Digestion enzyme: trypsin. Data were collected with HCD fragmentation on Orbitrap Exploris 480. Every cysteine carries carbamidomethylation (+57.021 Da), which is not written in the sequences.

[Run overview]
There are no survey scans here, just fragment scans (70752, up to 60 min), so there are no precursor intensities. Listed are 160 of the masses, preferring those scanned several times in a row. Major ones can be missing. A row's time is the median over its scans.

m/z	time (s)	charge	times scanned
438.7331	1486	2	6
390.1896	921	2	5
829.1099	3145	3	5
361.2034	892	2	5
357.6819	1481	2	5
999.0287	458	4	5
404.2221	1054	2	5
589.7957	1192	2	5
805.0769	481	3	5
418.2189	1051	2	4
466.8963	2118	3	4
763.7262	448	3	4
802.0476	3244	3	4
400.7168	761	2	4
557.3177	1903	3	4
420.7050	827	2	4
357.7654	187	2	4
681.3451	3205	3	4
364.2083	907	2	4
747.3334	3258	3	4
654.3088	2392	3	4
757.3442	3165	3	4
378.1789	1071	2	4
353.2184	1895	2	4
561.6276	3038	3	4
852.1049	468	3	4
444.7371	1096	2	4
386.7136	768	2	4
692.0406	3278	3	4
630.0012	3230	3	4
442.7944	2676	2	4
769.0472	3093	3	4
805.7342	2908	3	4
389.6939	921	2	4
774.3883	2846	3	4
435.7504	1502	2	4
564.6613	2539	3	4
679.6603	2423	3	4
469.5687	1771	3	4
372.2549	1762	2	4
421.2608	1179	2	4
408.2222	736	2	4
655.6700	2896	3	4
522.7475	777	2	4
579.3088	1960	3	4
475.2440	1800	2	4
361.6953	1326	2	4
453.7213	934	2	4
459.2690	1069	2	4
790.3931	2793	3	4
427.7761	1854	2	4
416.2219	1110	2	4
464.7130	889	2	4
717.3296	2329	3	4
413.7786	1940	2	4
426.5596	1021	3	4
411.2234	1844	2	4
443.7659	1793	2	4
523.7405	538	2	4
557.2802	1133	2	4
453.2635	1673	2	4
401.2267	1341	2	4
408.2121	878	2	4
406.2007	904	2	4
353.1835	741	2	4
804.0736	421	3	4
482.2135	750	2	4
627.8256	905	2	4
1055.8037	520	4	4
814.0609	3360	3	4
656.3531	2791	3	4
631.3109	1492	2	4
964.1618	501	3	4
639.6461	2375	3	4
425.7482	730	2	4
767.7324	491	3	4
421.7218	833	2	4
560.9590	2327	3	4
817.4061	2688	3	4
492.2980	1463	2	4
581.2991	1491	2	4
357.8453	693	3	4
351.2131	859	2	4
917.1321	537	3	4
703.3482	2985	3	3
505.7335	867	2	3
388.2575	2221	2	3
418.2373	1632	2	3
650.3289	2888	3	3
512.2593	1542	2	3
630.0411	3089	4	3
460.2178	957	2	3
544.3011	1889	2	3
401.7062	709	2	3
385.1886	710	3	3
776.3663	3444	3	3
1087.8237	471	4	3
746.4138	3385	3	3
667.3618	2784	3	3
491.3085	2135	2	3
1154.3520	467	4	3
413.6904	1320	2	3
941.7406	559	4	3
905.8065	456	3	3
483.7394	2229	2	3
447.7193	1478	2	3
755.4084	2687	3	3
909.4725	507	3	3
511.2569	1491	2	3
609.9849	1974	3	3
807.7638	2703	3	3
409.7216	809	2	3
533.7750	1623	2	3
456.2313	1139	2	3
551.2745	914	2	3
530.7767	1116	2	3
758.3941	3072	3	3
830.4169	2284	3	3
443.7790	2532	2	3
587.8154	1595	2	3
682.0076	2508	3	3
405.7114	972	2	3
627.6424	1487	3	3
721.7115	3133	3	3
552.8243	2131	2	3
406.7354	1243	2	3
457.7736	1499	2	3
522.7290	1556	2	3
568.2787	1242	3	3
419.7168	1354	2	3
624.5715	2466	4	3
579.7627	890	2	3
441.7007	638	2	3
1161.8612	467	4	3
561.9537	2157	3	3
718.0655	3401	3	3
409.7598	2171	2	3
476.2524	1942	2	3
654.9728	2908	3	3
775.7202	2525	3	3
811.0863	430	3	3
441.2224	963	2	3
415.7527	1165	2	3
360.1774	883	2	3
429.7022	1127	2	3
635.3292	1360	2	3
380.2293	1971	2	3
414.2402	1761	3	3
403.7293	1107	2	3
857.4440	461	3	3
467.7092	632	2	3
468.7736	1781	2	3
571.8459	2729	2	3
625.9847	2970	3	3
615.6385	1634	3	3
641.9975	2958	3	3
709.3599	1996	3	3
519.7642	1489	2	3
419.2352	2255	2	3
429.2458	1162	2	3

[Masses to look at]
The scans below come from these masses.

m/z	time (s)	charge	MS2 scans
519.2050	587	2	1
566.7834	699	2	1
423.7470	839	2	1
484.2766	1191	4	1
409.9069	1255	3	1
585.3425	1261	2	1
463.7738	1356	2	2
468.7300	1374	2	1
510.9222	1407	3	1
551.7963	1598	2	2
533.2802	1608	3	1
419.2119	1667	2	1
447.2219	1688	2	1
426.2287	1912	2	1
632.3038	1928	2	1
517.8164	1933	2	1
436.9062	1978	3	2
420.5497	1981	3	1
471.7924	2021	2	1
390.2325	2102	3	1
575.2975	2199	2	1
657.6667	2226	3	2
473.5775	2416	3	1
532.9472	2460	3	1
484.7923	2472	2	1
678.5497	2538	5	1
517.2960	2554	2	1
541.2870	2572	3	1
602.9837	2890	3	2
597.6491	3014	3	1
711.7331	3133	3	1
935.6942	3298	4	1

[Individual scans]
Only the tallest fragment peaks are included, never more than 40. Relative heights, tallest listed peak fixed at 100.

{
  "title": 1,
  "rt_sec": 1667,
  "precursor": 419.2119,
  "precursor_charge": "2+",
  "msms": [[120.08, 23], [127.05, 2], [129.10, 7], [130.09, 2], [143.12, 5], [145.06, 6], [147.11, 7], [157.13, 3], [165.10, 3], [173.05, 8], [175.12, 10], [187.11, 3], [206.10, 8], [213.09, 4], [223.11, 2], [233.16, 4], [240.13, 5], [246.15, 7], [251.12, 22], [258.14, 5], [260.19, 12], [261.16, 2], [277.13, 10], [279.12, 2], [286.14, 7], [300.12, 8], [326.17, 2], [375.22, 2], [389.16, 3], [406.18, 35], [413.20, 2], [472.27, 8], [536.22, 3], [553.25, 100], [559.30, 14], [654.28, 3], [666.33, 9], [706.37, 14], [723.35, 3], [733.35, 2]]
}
Assignment: MFSPDIK
Probability: 99%
Peak identities:
m/z 120.08: immonium F
m/z 251.12: a2
m/z 706.37: y6
m/z 559.30: y5
m/z 260.19: y2
m/z 472.27: y4
m/z 300.12: int. SPD
m/z 147.11: y1
m/z 129.10: y1-H2O
m/z 413.20: int. SPDI
m/z 279.12: b2
m/z 375.22: y3
m/z 326.17: int. PDI
m/z 130.09: y1-NH3
Likely also present: DGLFCAR [z=2] - b2 173.05, y1 175.12, y2 246.15, b3 286.14, y3 406.18, y4 553.25, y6 723.35

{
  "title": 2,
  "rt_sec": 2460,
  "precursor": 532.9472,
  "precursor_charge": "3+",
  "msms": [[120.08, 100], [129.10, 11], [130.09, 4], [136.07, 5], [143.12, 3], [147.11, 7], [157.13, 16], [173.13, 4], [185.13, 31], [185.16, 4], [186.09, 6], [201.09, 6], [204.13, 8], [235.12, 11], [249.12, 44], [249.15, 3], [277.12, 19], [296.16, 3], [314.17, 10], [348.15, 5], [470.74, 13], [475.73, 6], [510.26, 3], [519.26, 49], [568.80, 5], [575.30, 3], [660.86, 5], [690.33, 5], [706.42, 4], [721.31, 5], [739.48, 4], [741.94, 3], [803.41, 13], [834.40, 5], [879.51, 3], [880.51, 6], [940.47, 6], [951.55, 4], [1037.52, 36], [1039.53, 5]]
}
Assignment: FEALVPHLDEELGK
Probability: 99%
Peak identities:
m/z 120.08: immonium F
m/z 519.26: y9^2+
m/z 249.12: a2
m/z 1037.52: y9
m/z 185.13: int. AL
m/z 277.12: b2
m/z 157.13: int. AL-CO
m/z 470.74: y8^2+
m/z 803.41: y7
m/z 129.10: y1-H2O
m/z 235.12: int. PH
m/z 314.17: int. EAL
m/z 204.13: y2
m/z 147.11: y1
m/z 940.47: y8
m/z 201.09: int. EA
m/z 568.80: y10^2+
m/z 721.31: int. PHLDEE
m/z 690.33: y6
m/z 348.15: b3
m/z 660.86: y12^2+
m/z 130.09: y1-NH3
m/z 510.26: y9-H2O^2+
m/z 575.30: y5
m/z 296.16: int. EAL-H2O

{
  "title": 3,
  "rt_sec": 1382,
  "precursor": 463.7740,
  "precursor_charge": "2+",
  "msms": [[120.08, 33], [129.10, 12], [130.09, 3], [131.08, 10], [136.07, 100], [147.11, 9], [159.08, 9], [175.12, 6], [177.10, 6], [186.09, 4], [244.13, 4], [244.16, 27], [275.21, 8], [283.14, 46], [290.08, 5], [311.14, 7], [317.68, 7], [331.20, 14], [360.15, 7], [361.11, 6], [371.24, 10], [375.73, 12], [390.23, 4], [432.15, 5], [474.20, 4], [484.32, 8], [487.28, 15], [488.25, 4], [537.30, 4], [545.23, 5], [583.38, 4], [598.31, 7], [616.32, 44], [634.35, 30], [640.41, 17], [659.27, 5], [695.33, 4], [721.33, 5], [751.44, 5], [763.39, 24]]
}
Assignment: SAQGVLPVR
Probability: 90%
Peak identities:
m/z 640.41: y6
m/z 371.24: y3
m/z 131.08: a2
m/z 159.08: b2
m/z 484.32: y4
m/z 175.12: y1
m/z 751.44: y7-NH3
m/z 583.38: y5

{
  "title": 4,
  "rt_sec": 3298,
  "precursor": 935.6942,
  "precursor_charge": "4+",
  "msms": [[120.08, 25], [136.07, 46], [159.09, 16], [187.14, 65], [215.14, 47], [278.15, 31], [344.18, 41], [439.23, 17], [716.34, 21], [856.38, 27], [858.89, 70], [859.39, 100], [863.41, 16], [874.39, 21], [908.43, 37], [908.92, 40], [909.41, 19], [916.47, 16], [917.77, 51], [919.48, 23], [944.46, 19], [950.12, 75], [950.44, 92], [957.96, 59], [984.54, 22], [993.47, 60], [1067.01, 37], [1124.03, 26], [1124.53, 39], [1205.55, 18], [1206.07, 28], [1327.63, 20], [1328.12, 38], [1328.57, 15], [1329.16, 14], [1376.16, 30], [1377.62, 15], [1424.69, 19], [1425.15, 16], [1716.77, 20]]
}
Assignment: TLEWSTSSPPPFYNFAVVPQIHDRDEFWDMK
Probability: 90%
Peak identities:
m/z 859.39: y13^2+ isotope
m/z 950.12: y23^3+
m/z 858.89: y13^2+
m/z 187.14: a2
m/z 993.47: y16^2+
m/z 957.96: y15^2+
m/z 917.77: y22^3+
m/z 215.14: b2
m/z 136.07: immonium Y
m/z 344.18: b3
m/z 1124.53: y18^2+ isotope
m/z 1067.01: y17^2+
m/z 908.43: y14^2+
m/z 278.15: y2
m/z 1376.16: y22^2+
m/z 1124.03: y18^2+
m/z 120.08: immonium F
m/z 874.39: b8-H2O
m/z 716.34: int. PPPFYN
m/z 1716.77: y13
m/z 1327.63: y21^2+
m/z 1424.69: y23^2+
m/z 1205.55: y19^2+
m/z 439.23: int. PPPF
m/z 159.09: immonium W

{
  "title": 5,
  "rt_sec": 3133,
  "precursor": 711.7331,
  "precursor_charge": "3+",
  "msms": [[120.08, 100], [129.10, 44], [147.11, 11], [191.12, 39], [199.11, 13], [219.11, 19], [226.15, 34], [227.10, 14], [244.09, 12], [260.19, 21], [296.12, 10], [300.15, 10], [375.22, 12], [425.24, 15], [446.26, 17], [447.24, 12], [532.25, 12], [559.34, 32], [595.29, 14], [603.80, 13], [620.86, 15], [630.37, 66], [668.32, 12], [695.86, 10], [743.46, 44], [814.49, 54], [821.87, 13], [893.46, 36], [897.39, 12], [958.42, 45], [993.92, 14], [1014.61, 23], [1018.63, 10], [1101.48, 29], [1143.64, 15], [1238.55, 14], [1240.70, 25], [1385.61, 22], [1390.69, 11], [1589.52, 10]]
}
Assignment: PKPLDVNEPESLAIAIADLK
Probability: 99%
Peak identities:
m/z 630.37: y6
m/z 814.49: y8
m/z 743.46: y7
m/z 129.10: y1-H2O
m/z 893.46: b8
m/z 226.15: b2
m/z 559.34: y5
m/z 1240.70: y12
m/z 1014.61: y10
m/z 260.19: y2
m/z 446.26: y4
m/z 620.86: y12^2+
m/z 425.24: int. PLDV
m/z 1143.64: y11
m/z 227.10: int. EP
m/z 595.29: b11-NH3^2+
m/z 603.80: b11^2+
m/z 199.11: int. EP-CO
m/z 668.32: int. PLDVNE
m/z 244.09: int. NE
m/z 447.24: b8^2+
m/z 375.22: y3
m/z 147.11: y1
m/z 1390.69: b13
m/z 695.86: b13^2+
m/z 300.15: int. IAD

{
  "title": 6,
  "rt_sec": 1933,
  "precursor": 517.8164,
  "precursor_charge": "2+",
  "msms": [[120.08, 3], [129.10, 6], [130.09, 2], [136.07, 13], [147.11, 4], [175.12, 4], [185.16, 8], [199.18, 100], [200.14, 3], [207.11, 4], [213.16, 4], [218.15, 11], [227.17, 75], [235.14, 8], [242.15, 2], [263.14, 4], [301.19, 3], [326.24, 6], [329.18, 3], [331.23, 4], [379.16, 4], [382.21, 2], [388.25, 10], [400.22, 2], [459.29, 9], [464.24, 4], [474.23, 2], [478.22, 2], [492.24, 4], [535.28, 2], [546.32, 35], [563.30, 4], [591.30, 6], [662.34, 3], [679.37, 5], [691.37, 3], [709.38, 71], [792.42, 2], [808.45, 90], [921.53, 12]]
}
Assignment: LLVYSAGIAK
Probability: 99%
Peak identities:
m/z 199.18: a2
m/z 808.45: y8
m/z 227.17: b2
m/z 709.38: y7
m/z 546.32: y6
m/z 136.07: immonium Y
m/z 921.53: y9
m/z 218.15: y2
m/z 388.25: y4
m/z 459.29: y5
m/z 185.16: int. LV-CO
m/z 235.14: int. VY-CO
m/z 129.10: y1-H2O
m/z 326.24: b3
m/z 331.23: y3
m/z 379.16: int. YSAG
m/z 147.11: y1
m/z 213.16: int. LV
m/z 263.14: int. VY
m/z 329.18: int. SAGI
m/z 200.14: y2-H2O
m/z 691.37: y7-H2O
m/z 130.09: y1-NH3
m/z 242.15: int. AGI

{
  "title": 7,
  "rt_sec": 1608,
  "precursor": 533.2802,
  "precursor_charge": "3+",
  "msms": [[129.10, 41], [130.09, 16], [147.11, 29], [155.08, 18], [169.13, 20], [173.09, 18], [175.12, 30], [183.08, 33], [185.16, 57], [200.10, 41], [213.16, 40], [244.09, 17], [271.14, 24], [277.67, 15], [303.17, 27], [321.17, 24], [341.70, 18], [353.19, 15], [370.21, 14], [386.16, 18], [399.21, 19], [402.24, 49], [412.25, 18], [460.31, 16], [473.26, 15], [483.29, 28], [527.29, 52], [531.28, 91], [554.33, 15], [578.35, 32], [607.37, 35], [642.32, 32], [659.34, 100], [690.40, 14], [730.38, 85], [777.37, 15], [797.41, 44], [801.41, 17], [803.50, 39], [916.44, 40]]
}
Assignment: IVAQAAQDAAQEVQR
Probability: 99%
Peak identities:
m/z 659.34: y5
m/z 531.28: y4
m/z 730.38: y6
m/z 185.16: a2
m/z 402.24: y3
m/z 797.41: b8
m/z 200.10: int. AQ
m/z 916.44: y8
m/z 213.16: b2
m/z 642.32: y5-NH3
m/z 175.12: y1
m/z 483.29: b5
m/z 303.17: y2
m/z 321.17: y5-H2O^2+
m/z 271.14: int. AQA
m/z 412.25: b4
m/z 386.16: int. AAQD
m/z 801.41: y7
m/z 244.09: int. QD
m/z 554.33: b6
m/z 370.21: int. VAQA

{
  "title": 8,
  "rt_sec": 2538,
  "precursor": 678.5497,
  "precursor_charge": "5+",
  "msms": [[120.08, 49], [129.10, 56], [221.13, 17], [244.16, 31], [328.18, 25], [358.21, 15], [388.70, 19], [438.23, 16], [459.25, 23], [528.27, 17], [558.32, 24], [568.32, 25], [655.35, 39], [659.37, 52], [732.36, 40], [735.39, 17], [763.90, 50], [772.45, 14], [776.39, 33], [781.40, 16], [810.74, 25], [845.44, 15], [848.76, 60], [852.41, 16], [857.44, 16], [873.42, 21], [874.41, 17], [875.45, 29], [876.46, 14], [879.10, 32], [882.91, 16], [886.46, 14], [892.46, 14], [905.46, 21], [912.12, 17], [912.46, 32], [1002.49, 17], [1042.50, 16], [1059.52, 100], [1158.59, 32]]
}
Assignment: IKGDNFGLNAQYHFGTVGDALRPYVSGGVAHK
Probability: 90%
Peak identities:
m/z 848.76: y24^3+
m/z 129.10: y1-H2O
m/z 763.90: y15^2+
m/z 120.08: immonium F
m/z 732.36: b7
m/z 655.35: y7
m/z 1158.59: b11
m/z 879.10: b24^3+
m/z 912.46: b25^3+ isotope
m/z 568.32: y6
m/z 328.18: y7^2+
m/z 810.74: y23^3+
m/z 873.42: b16-H2O^2+
m/z 905.46: y26^3+
m/z 912.12: b25^3+
m/z 735.39: y14^2+
m/z 528.27: b5
m/z 845.44: b8
m/z 892.46: y18^2+
m/z 886.46: y25^3+

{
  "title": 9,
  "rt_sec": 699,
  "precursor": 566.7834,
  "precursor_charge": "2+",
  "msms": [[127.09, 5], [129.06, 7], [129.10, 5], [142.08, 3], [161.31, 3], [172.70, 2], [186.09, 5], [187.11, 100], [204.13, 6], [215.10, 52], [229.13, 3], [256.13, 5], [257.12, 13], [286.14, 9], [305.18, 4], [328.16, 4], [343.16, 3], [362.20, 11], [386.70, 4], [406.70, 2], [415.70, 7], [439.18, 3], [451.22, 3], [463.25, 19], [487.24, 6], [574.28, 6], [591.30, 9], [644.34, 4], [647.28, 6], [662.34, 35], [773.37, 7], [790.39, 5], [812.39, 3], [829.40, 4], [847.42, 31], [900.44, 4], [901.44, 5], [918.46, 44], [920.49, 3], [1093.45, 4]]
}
Assignment: DVAGQAQTGTGK
Probability: 99%
Peak identities:
m/z 187.11: a2
m/z 215.10: b2
m/z 918.46: y10
m/z 662.34: y7
m/z 847.42: y9
m/z 463.25: y5
m/z 257.12: int. AGQ
m/z 362.20: y4
m/z 591.30: y6
m/z 286.14: b3
m/z 415.70: y9-NH3^2+
m/z 129.06: int. AG
m/z 773.37: y8-NH3
m/z 204.13: y2
m/z 574.28: y6-NH3
m/z 790.39: y8
m/z 901.44: y10-NH3
m/z 186.09: int. GQ
m/z 129.10: y1-H2O
m/z 386.70: y8-H2O^2+
m/z 644.34: y7-H2O
m/z 305.18: y3
m/z 900.44: y10-H2O
m/z 328.16: int. QAQ
m/z 829.40: y9-H2O
m/z 451.22: y10-NH3^2+
m/z 343.16: b4

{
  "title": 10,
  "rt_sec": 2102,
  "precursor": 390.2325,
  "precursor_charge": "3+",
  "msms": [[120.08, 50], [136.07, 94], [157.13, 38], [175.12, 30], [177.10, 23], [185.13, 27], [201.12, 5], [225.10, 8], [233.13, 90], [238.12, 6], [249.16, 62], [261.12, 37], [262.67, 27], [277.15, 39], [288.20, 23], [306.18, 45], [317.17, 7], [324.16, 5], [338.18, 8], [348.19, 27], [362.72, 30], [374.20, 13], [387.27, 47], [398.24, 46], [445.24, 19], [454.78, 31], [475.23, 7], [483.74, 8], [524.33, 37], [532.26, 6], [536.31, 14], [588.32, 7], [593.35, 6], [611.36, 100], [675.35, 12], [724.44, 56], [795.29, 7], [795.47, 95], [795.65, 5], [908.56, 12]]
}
Assignment: PYLAISHVLR
Probability: 99%
Peak identities:
m/z 611.36: y5
m/z 795.47: y7
m/z 136.07: immonium Y
m/z 233.13: a2
m/z 249.16: int. YL-CO
m/z 724.44: y6
m/z 387.27: y3
m/z 398.24: y7^2+
m/z 306.18: y5^2+
m/z 277.15: int. YL
m/z 157.13: int. LA-CO
m/z 524.33: y4
m/z 261.12: b2
m/z 454.78: y8^2+
m/z 175.12: y1
m/z 362.72: y6^2+
m/z 262.67: y4^2+
m/z 348.19: int. YLA
m/z 185.13: int. LA
m/z 288.20: y2
m/z 445.24: b4
m/z 536.31: y9^2+
m/z 374.20: b3
m/z 908.56: y8
m/z 338.18: int. ISH
m/z 225.10: int. SH
m/z 593.35: y5-H2O
m/z 201.12: int. IS
m/z 324.16: int. SHV

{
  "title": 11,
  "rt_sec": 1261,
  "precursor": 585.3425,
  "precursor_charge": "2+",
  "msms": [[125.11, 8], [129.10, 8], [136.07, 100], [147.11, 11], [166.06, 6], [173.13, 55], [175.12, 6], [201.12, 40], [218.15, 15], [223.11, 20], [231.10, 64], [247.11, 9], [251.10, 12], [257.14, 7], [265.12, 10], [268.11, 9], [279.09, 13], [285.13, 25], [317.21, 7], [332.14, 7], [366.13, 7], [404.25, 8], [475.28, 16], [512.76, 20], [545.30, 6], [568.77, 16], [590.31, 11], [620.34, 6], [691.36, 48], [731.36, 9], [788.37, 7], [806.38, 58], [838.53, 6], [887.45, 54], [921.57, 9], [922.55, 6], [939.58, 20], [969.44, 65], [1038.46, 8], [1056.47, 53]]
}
Assignment: no confident match

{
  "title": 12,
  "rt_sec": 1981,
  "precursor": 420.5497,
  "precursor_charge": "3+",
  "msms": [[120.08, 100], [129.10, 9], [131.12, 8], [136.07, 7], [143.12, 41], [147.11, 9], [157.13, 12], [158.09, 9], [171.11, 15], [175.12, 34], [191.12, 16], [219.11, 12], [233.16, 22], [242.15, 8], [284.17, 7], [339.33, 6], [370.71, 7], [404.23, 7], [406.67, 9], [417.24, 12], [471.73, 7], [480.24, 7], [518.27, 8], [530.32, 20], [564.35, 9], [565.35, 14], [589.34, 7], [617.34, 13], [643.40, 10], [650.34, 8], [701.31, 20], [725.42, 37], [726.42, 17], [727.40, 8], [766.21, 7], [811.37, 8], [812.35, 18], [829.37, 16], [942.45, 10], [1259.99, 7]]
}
Assignment: VAFIQACWHK
Probability: 95%
Peak identities:
m/z 120.08: immonium F
m/z 143.12: a2
m/z 701.31: y5
m/z 812.35: y6-NH3
m/z 191.12: int. AF-CO
m/z 829.37: y6
m/z 171.11: b2
m/z 219.11: int. AF
m/z 942.45: y7
m/z 129.10: y1-H2O
m/z 147.11: y1
m/z 406.67: y6-NH3^2+
m/z 242.15: int. IQ
m/z 284.17: y2
m/z 471.73: y7^2+

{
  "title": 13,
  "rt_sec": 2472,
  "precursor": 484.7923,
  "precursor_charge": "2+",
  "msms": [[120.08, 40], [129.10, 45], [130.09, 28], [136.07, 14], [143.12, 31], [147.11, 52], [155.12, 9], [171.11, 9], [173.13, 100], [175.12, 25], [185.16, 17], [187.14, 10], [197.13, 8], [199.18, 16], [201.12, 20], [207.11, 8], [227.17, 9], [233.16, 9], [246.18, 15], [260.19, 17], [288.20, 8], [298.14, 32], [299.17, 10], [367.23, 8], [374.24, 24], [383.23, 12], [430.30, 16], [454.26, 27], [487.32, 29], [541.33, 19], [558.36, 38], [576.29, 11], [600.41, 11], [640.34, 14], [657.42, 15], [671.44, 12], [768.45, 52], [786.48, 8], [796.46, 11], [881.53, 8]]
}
Assignment: SLD(-18.01)ALIGAVK
Probability: 90%
Peak identities:
m/z 173.13: a2
m/z 147.11: y1
m/z 768.45: y8
m/z 129.10: y1-H2O
m/z 298.14: b3
m/z 143.12: int. IG-CO
m/z 487.32: y5
m/z 130.09: y1-NH3
m/z 374.24: y4
m/z 201.12: b2
m/z 199.18: int. LI-CO
m/z 246.18: y2
m/z 671.44: y7
m/z 600.41: y6
m/z 227.17: int. LI
m/z 171.11: int. IG
m/z 881.53: y9

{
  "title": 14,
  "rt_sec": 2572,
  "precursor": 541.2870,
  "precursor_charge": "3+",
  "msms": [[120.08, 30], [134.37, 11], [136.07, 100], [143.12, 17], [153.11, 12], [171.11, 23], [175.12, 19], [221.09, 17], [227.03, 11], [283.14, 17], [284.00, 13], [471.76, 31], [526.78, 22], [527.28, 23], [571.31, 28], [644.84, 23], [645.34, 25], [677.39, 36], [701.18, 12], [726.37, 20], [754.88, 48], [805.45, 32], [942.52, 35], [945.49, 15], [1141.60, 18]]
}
Assignment: LGYFAQHQLEFLR
Probability: 99%
Peak identities:
m/z 136.07: immonium Y
m/z 754.88: y12^2+
m/z 677.39: y5
m/z 942.52: y7
m/z 805.45: y6
m/z 471.76: y7^2+
m/z 120.08: immonium F
m/z 571.31: y9^2+
m/z 645.34: y10^2+ isotope
m/z 644.84: y10^2+
m/z 171.11: b2
m/z 527.28: y8-NH3^2+
m/z 526.78: y8-H2O^2+
m/z 726.37: y11^2+
m/z 175.12: y1
m/z 1141.60: y9
m/z 143.12: a2
m/z 221.09: int. GY

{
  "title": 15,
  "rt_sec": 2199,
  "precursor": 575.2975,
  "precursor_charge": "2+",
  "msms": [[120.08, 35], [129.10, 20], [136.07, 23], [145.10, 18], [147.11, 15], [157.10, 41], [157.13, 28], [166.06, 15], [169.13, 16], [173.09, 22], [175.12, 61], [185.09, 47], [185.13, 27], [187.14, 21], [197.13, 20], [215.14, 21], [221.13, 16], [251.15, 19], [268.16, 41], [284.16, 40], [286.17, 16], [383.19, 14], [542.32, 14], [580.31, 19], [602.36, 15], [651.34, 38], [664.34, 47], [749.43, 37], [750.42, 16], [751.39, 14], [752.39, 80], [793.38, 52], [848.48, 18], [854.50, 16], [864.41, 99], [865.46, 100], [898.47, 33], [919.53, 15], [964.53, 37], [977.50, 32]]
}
Assignment: ATLAEFNLDR
Probability: 90%
Peak identities:
m/z 864.41: y7
m/z 175.12: y1
m/z 793.38: y6
m/z 664.34: y5
m/z 268.16: b3-H2O
m/z 120.08: immonium F
m/z 977.50: y8
m/z 173.09: b2
m/z 145.10: a2
m/z 286.17: b3

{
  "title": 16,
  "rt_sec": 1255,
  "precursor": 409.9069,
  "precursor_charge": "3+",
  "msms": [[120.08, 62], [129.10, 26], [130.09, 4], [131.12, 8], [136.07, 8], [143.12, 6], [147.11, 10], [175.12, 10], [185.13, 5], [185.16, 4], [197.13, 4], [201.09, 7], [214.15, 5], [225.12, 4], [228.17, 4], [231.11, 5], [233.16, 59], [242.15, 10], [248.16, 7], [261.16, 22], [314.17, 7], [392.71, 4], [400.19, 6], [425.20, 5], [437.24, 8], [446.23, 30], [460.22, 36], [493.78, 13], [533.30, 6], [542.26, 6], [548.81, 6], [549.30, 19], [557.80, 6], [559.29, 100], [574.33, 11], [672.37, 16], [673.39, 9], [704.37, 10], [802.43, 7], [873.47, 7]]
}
Assignment: IQLAEVKPSSR
Probability: 99%
Peak identities:
m/z 446.23: y4
m/z 549.30: y10-NH3^2+
m/z 493.78: y9^2+
m/z 574.33: y5
m/z 242.15: b2
m/z 175.12: y1
m/z 673.39: y6
m/z 437.24: y8^2+
m/z 873.47: y8
m/z 314.17: int. LAE
m/z 802.43: y7
m/z 548.81: y10-H2O^2+
m/z 557.80: y10^2+
m/z 214.15: a2
m/z 225.12: b2-NH3
m/z 392.71: y7-H2O^2+

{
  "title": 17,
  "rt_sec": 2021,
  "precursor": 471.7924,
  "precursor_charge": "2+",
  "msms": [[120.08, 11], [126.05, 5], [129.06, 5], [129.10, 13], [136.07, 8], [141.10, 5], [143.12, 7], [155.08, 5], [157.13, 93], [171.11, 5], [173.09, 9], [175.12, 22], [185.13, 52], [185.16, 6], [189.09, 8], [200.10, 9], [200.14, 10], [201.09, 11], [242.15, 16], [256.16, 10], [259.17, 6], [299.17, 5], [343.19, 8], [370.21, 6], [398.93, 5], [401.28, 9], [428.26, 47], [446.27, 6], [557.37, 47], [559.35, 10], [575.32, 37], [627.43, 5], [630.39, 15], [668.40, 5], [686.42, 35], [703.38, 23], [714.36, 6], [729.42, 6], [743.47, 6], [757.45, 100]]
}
Assignment: GAALALSAIR
Probability: 95%
Peak identities:
m/z 428.26: y4-H2O
m/z 175.12: y1
m/z 630.39: y6
m/z 559.35: y5
m/z 200.10: b3
m/z 743.47: y7
m/z 446.27: y4
m/z 129.06: b2
Likely also present: ALAEGVLLR [z=2] - b2 185.13, b3 256.16, y3 401.28, y5 557.37, y6 686.42, y7 757.45

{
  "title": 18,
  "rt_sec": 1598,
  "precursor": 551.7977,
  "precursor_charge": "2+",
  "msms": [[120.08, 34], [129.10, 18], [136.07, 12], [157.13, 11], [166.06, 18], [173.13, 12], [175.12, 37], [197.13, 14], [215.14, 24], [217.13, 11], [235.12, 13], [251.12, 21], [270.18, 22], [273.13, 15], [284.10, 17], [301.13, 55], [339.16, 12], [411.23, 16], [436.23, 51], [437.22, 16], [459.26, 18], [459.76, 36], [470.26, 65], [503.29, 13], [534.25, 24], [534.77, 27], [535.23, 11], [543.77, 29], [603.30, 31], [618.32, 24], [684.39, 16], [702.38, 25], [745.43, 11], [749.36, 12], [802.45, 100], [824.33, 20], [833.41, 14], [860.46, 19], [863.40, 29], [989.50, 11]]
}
Assignment: GVLMVGSPGTGK
Probability: 90%
Peak identities:
m/z 603.30: y7
m/z 702.38: y8
m/z 270.18: b3
m/z 129.10: a2
m/z 459.26: y5
m/z 833.41: y9

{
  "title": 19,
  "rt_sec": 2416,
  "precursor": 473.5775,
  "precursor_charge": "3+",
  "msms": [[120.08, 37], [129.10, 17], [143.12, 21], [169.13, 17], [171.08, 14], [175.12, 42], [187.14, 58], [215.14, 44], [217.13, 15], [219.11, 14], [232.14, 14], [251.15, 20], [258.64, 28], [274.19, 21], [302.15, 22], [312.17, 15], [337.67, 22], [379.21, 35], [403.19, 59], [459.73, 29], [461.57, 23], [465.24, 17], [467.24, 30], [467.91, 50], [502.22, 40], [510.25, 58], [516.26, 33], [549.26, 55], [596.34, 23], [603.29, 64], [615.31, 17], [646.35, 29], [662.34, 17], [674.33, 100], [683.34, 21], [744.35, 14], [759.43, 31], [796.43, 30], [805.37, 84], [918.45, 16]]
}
Assignment: QSALTLMASHFGR
Probability: 99%
Peak identities:
m/z 674.33: y6
m/z 805.37: y7
m/z 603.29: y5
m/z 403.19: y7^2+
m/z 510.25: y9^2+
m/z 187.14: int. LT-CO
m/z 467.91: precursor-NH3^3+
m/z 215.14: int. LT
m/z 175.12: y1
m/z 120.08: immonium F
m/z 379.21: y3
m/z 516.26: y4
m/z 459.73: y8^2+
m/z 258.64: y4^2+
m/z 596.34: b6-H2O
m/z 302.15: y5^2+
m/z 337.67: y6^2+
m/z 918.45: y8
m/z 232.14: y2
Likely also present: TRDELEVIHLIEEHR [z=4] - y2 312.17, b4 502.22, b5 615.31, y5 683.34, b6 744.35, y6 796.43

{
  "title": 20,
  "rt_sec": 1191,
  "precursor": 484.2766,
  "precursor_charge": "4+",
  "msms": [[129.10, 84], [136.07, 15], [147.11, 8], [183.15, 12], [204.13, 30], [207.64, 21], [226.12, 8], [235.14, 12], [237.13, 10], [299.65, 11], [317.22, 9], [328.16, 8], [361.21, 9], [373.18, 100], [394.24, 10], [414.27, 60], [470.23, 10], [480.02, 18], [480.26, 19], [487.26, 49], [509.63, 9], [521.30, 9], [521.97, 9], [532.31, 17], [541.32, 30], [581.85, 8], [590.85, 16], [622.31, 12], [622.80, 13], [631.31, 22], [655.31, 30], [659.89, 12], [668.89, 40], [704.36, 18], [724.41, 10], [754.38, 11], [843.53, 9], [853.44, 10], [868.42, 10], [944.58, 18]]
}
Assignment: RTDPQGVVHTSTLKPIGK
Probability: 99%
Peak identities:
m/z 373.18: b3
m/z 129.10: y1-H2O
m/z 414.27: y4
m/z 668.89: y13^2+
m/z 541.32: y10^2+
m/z 204.13: y2
m/z 655.31: b6
m/z 631.31: b12-H2O^2+
m/z 207.64: y4^2+
m/z 480.26: precursor-NH3^4+ isotope
m/z 480.02: precursor-NH3^4+
m/z 944.58: y9
m/z 532.31: y10-H2O^2+
m/z 590.85: y11^2+
m/z 659.89: y13-H2O^2+
m/z 754.38: b7
m/z 299.65: b5^2+
m/z 724.41: y14-NH3^2+
m/z 470.23: b4
m/z 853.44: b8
m/z 237.13: int. VH
m/z 394.24: y11^3+
m/z 843.53: y8
m/z 361.21: y10^3+
m/z 521.30: y15^3+
m/z 317.22: y3
m/z 581.85: y11-H2O^2+
m/z 226.12: int. PQ
m/z 147.11: y1
m/z 328.16: b6^2+

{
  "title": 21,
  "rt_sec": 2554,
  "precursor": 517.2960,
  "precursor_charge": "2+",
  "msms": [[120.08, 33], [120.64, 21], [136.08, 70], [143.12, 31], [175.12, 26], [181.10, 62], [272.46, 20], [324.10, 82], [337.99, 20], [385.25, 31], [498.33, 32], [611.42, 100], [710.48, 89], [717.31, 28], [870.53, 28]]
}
Assignment: YCVLLPLR
Probability: 99%
Peak identities:
m/z 611.42: y5
m/z 710.48: y6
m/z 324.10: b2
m/z 136.08: immonium Y
m/z 498.33: y4
m/z 385.25: y3
m/z 175.12: y1

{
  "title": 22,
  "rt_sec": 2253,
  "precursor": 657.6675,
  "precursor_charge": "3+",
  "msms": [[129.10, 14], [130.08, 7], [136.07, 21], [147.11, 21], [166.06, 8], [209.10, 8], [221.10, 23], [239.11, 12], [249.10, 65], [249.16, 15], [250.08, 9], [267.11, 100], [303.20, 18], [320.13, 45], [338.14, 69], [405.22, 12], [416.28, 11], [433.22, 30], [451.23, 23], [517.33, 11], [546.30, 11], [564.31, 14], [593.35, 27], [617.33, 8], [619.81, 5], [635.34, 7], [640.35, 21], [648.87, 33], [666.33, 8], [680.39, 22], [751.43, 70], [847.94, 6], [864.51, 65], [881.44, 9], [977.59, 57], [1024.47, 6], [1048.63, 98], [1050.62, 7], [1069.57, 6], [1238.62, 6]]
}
Assignment: unknown

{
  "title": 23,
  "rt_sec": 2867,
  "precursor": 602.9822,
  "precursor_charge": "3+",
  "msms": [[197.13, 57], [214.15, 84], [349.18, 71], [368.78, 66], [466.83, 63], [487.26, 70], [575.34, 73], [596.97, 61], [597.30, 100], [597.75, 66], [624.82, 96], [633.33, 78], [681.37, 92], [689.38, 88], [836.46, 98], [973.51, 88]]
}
Assignment: QIGM(+15.99)IFQHFNLLSSR
Probability: 90%
Peak identities:
m/z 597.30: precursor-NH3^3+
m/z 836.46: y7
m/z 624.82: y10^2+
m/z 681.37: y11^2+
m/z 973.51: y8
m/z 689.38: y6
m/z 214.15: a2
m/z 575.34: y5
m/z 349.18: y3
m/z 487.26: y8^2+
m/z 596.97: precursor-H2O^3+

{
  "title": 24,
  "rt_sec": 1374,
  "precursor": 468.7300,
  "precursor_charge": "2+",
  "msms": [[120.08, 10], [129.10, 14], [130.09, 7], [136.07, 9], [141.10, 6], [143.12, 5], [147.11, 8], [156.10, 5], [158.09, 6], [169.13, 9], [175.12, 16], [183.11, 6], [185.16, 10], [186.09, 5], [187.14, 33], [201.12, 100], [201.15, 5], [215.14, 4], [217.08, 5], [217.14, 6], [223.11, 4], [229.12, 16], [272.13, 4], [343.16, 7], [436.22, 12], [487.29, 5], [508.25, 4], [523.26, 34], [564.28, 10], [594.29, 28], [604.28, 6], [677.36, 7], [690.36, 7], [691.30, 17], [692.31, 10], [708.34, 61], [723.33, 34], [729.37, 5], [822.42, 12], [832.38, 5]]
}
Assignment: DLNASFNR
Probability: 99%
Peak identities:
m/z 201.12: a2
m/z 708.34: y6
m/z 523.26: y4
m/z 594.29: y5
m/z 175.12: y1
m/z 229.12: b2
m/z 436.22: y3
m/z 120.08: immonium F
m/z 343.16: b3
m/z 158.09: y1-NH3
m/z 186.09: int. NA
m/z 272.13: y2-NH3

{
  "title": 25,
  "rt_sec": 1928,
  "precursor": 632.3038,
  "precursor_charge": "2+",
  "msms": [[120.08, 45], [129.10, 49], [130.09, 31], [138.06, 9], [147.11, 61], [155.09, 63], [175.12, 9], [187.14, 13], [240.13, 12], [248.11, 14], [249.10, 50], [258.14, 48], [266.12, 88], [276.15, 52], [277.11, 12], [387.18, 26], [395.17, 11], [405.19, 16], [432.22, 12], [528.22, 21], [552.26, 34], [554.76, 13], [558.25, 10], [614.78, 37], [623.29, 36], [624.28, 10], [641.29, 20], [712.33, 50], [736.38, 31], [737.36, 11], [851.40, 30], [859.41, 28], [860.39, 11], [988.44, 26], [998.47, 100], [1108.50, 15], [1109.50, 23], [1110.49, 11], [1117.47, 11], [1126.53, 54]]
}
Assignment: HQFDLAFEEK
Probability: 99%
Peak identities:
m/z 998.47: y8
m/z 266.12: b2
m/z 147.11: y1
m/z 1126.53: y9
m/z 276.15: y2
m/z 712.33: b6
m/z 249.10: b2-NH3
m/z 129.10: y1-H2O
m/z 258.14: y2-H2O
m/z 120.08: immonium F
m/z 623.29: y5
m/z 552.26: y4
m/z 130.09: y1-NH3
m/z 736.38: y6
m/z 851.40: y7
m/z 859.41: b7
m/z 387.18: y3-H2O
m/z 988.44: b8
m/z 1109.50: y9-NH3
m/z 528.22: b4
m/z 641.29: b5
m/z 405.19: y3
m/z 248.11: b2-H2O
m/z 554.76: y9-H2O^2+
m/z 277.11: int. FE
m/z 395.17: b3-H2O

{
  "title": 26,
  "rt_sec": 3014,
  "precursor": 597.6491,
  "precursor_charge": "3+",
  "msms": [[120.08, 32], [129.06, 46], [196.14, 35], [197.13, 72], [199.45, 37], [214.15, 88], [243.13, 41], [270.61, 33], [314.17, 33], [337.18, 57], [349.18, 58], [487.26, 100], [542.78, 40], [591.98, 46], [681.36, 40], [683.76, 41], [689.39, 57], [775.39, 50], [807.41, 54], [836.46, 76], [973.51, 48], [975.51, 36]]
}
Relative to scan 23, this peptide measures about 16.00 Da lighter. Recurring here: scan 23's y3, y6, y7, y8, y8^2+ and y11^2+.
Assignment: QIGMIFQHFNLLSSR
Probability: 90%
Peak identities:
m/z 487.26: y8^2+
m/z 214.15: a2
m/z 836.46: y7
m/z 349.18: y3
m/z 689.39: y6
m/z 775.39: y13^2+
m/z 973.51: y8
m/z 591.98: precursor-NH3^3+
m/z 681.36: y11^2+
m/z 542.78: y9-NH3^2+
m/z 120.08: immonium F

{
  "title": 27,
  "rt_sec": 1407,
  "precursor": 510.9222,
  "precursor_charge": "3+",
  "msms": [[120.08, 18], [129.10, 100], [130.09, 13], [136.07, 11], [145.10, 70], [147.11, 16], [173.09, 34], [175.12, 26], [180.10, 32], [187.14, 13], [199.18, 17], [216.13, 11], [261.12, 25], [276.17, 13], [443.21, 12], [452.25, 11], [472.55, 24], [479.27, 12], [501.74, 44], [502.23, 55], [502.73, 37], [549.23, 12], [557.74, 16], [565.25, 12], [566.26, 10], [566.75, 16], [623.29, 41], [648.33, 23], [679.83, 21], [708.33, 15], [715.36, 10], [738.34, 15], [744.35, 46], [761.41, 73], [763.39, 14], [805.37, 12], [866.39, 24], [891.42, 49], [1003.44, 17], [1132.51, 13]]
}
Assignment: no confident match

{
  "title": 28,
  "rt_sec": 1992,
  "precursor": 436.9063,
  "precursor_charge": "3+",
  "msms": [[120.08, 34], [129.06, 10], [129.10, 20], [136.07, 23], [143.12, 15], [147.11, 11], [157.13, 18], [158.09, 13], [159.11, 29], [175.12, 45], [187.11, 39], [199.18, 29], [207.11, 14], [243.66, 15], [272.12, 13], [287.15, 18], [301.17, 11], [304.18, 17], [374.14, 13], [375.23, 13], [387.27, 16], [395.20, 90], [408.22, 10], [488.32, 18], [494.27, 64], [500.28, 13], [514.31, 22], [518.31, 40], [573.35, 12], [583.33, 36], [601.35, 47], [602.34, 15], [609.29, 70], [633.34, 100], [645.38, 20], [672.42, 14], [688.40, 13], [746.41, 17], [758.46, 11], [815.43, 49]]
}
Assignment: FRPLSVDVGYR
Probability: 99%
Peak identities:
m/z 395.20: y3
m/z 609.29: y5
m/z 494.27: y4
m/z 815.43: b7
m/z 601.35: b5
m/z 175.12: y1
m/z 187.11: int. SV
m/z 583.33: b5-H2O
m/z 120.08: immonium F
m/z 159.11: int. SV-CO
m/z 136.07: immonium Y
m/z 514.31: b4
m/z 287.15: b2-NH3
m/z 304.18: b2
m/z 272.12: int. DVG
m/z 158.09: y1-NH3
m/z 573.35: a5
m/z 301.17: b5^2+
m/z 408.22: b7^2+

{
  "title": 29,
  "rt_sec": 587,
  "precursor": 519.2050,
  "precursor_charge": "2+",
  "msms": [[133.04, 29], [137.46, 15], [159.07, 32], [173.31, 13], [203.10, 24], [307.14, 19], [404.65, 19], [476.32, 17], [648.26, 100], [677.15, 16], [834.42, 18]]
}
Assignment: TGACPEDCK
Probability: 99%
Peak identities:
m/z 648.26: y5
m/z 159.07: b2
m/z 133.04: immonium C(cam)
m/z 307.14: y2
m/z 404.65: y6^2+

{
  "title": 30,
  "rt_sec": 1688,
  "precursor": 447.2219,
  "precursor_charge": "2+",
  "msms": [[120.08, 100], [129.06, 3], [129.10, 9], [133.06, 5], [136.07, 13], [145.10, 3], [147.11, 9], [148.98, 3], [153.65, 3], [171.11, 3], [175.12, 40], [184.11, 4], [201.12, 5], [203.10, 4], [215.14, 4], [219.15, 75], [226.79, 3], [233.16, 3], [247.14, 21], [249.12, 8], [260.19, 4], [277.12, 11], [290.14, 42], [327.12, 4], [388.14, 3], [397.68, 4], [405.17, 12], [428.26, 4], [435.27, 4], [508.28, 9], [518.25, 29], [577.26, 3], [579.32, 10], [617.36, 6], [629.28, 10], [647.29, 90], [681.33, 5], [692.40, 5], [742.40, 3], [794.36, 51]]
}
Assignment: VFELDDR
Probability: 99%
Peak identities:
m/z 120.08: immonium F
m/z 647.29: y5
m/z 219.15: a2
m/z 794.36: y6
m/z 290.14: y2
m/z 175.12: y1
m/z 518.25: y4
m/z 247.14: b2
m/z 405.17: y3
m/z 277.12: int. FE
m/z 629.28: y5-H2O
m/z 249.12: int. FE-CO
m/z 397.68: y6^2+
m/z 388.14: y3-NH3

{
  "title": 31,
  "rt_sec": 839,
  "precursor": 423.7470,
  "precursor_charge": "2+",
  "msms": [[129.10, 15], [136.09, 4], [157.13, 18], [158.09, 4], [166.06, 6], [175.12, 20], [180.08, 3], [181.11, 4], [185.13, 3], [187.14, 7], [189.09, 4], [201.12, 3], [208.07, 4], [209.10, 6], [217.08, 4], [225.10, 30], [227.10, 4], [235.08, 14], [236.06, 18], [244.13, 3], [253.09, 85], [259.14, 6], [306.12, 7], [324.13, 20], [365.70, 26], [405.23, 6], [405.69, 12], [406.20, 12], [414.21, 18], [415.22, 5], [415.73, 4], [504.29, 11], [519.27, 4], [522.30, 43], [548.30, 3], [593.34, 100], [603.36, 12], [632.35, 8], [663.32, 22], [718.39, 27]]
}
Assignment: KDVVVMR
Probability: 90%
Peak identities:
m/z 718.39: y6
m/z 175.12: y1
m/z 603.36: y5
m/z 504.29: y4
m/z 405.23: y3
m/z 415.22: precursor-NH3^2+
m/z 158.09: y1-NH3
m/z 227.10: b2-NH3
m/z 244.13: b2

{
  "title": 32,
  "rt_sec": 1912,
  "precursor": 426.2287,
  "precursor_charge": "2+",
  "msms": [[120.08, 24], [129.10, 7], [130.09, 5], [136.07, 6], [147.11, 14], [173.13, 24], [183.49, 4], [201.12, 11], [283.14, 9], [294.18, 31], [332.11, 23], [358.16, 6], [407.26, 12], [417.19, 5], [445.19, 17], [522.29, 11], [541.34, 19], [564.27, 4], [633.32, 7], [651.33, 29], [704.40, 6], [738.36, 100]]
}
Assignment: LSEDLFK
Probability: 99%
Peak identities:
m/z 738.36: y6
m/z 294.18: y2
m/z 651.33: y5
m/z 120.08: immonium F
m/z 173.13: a2
m/z 332.11: int. SED
m/z 445.19: b4
m/z 147.11: y1
m/z 407.26: y3
m/z 522.29: y4
m/z 201.12: b2
m/z 633.32: y5-H2O
m/z 129.10: y1-H2O
m/z 130.09: y1-NH3
m/z 417.19: a4

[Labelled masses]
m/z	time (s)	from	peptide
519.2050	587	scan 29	TGACPEDCK
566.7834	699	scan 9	DVAGQAQTGTGK
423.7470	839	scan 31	KDVVVMR
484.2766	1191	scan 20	RTDPQGVVHTSTLKPIGK
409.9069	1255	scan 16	IQLAEVKPSSR
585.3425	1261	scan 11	unlabelled
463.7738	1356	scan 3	SAQGVLPVR
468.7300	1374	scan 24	DLNASFNR
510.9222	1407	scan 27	unlabelled
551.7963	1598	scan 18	GVLMVGSPGTGK
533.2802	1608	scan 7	IVAQAAQDAAQEVQR
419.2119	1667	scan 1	MFSPDIK
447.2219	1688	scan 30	VFELDDR
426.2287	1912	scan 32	LSEDLFK
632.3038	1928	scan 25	HQFDLAFEEK
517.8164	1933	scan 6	LLVYSAGIAK
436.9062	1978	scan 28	FRPLSVDVGYR
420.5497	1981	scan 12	VAFIQACWHK
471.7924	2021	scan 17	GAALALSAIR
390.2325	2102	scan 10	PYLAISHVLR
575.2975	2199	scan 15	ATLAEFNLDR
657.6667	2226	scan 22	unlabelled
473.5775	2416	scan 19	QSALTLMASHFGR
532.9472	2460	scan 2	FEALVPHLDEELGK
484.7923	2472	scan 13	SLD(-18.01)ALIGAVK
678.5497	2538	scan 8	IKGDNFGLNAQYHFGTVGDALRPYVSGGVAHK
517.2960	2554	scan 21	YCVLLPLR
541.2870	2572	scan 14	LGYFAQHQLEFLR
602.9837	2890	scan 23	QIGM(+15.99)IFQHFNLLSSR
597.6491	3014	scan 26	QIGMIFQHFNLLSSR
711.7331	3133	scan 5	PKPLDVNEPESLAIAIADLK
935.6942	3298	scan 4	TLEWSTSSPPPFYNFAVVPQIHDRDEFWDMK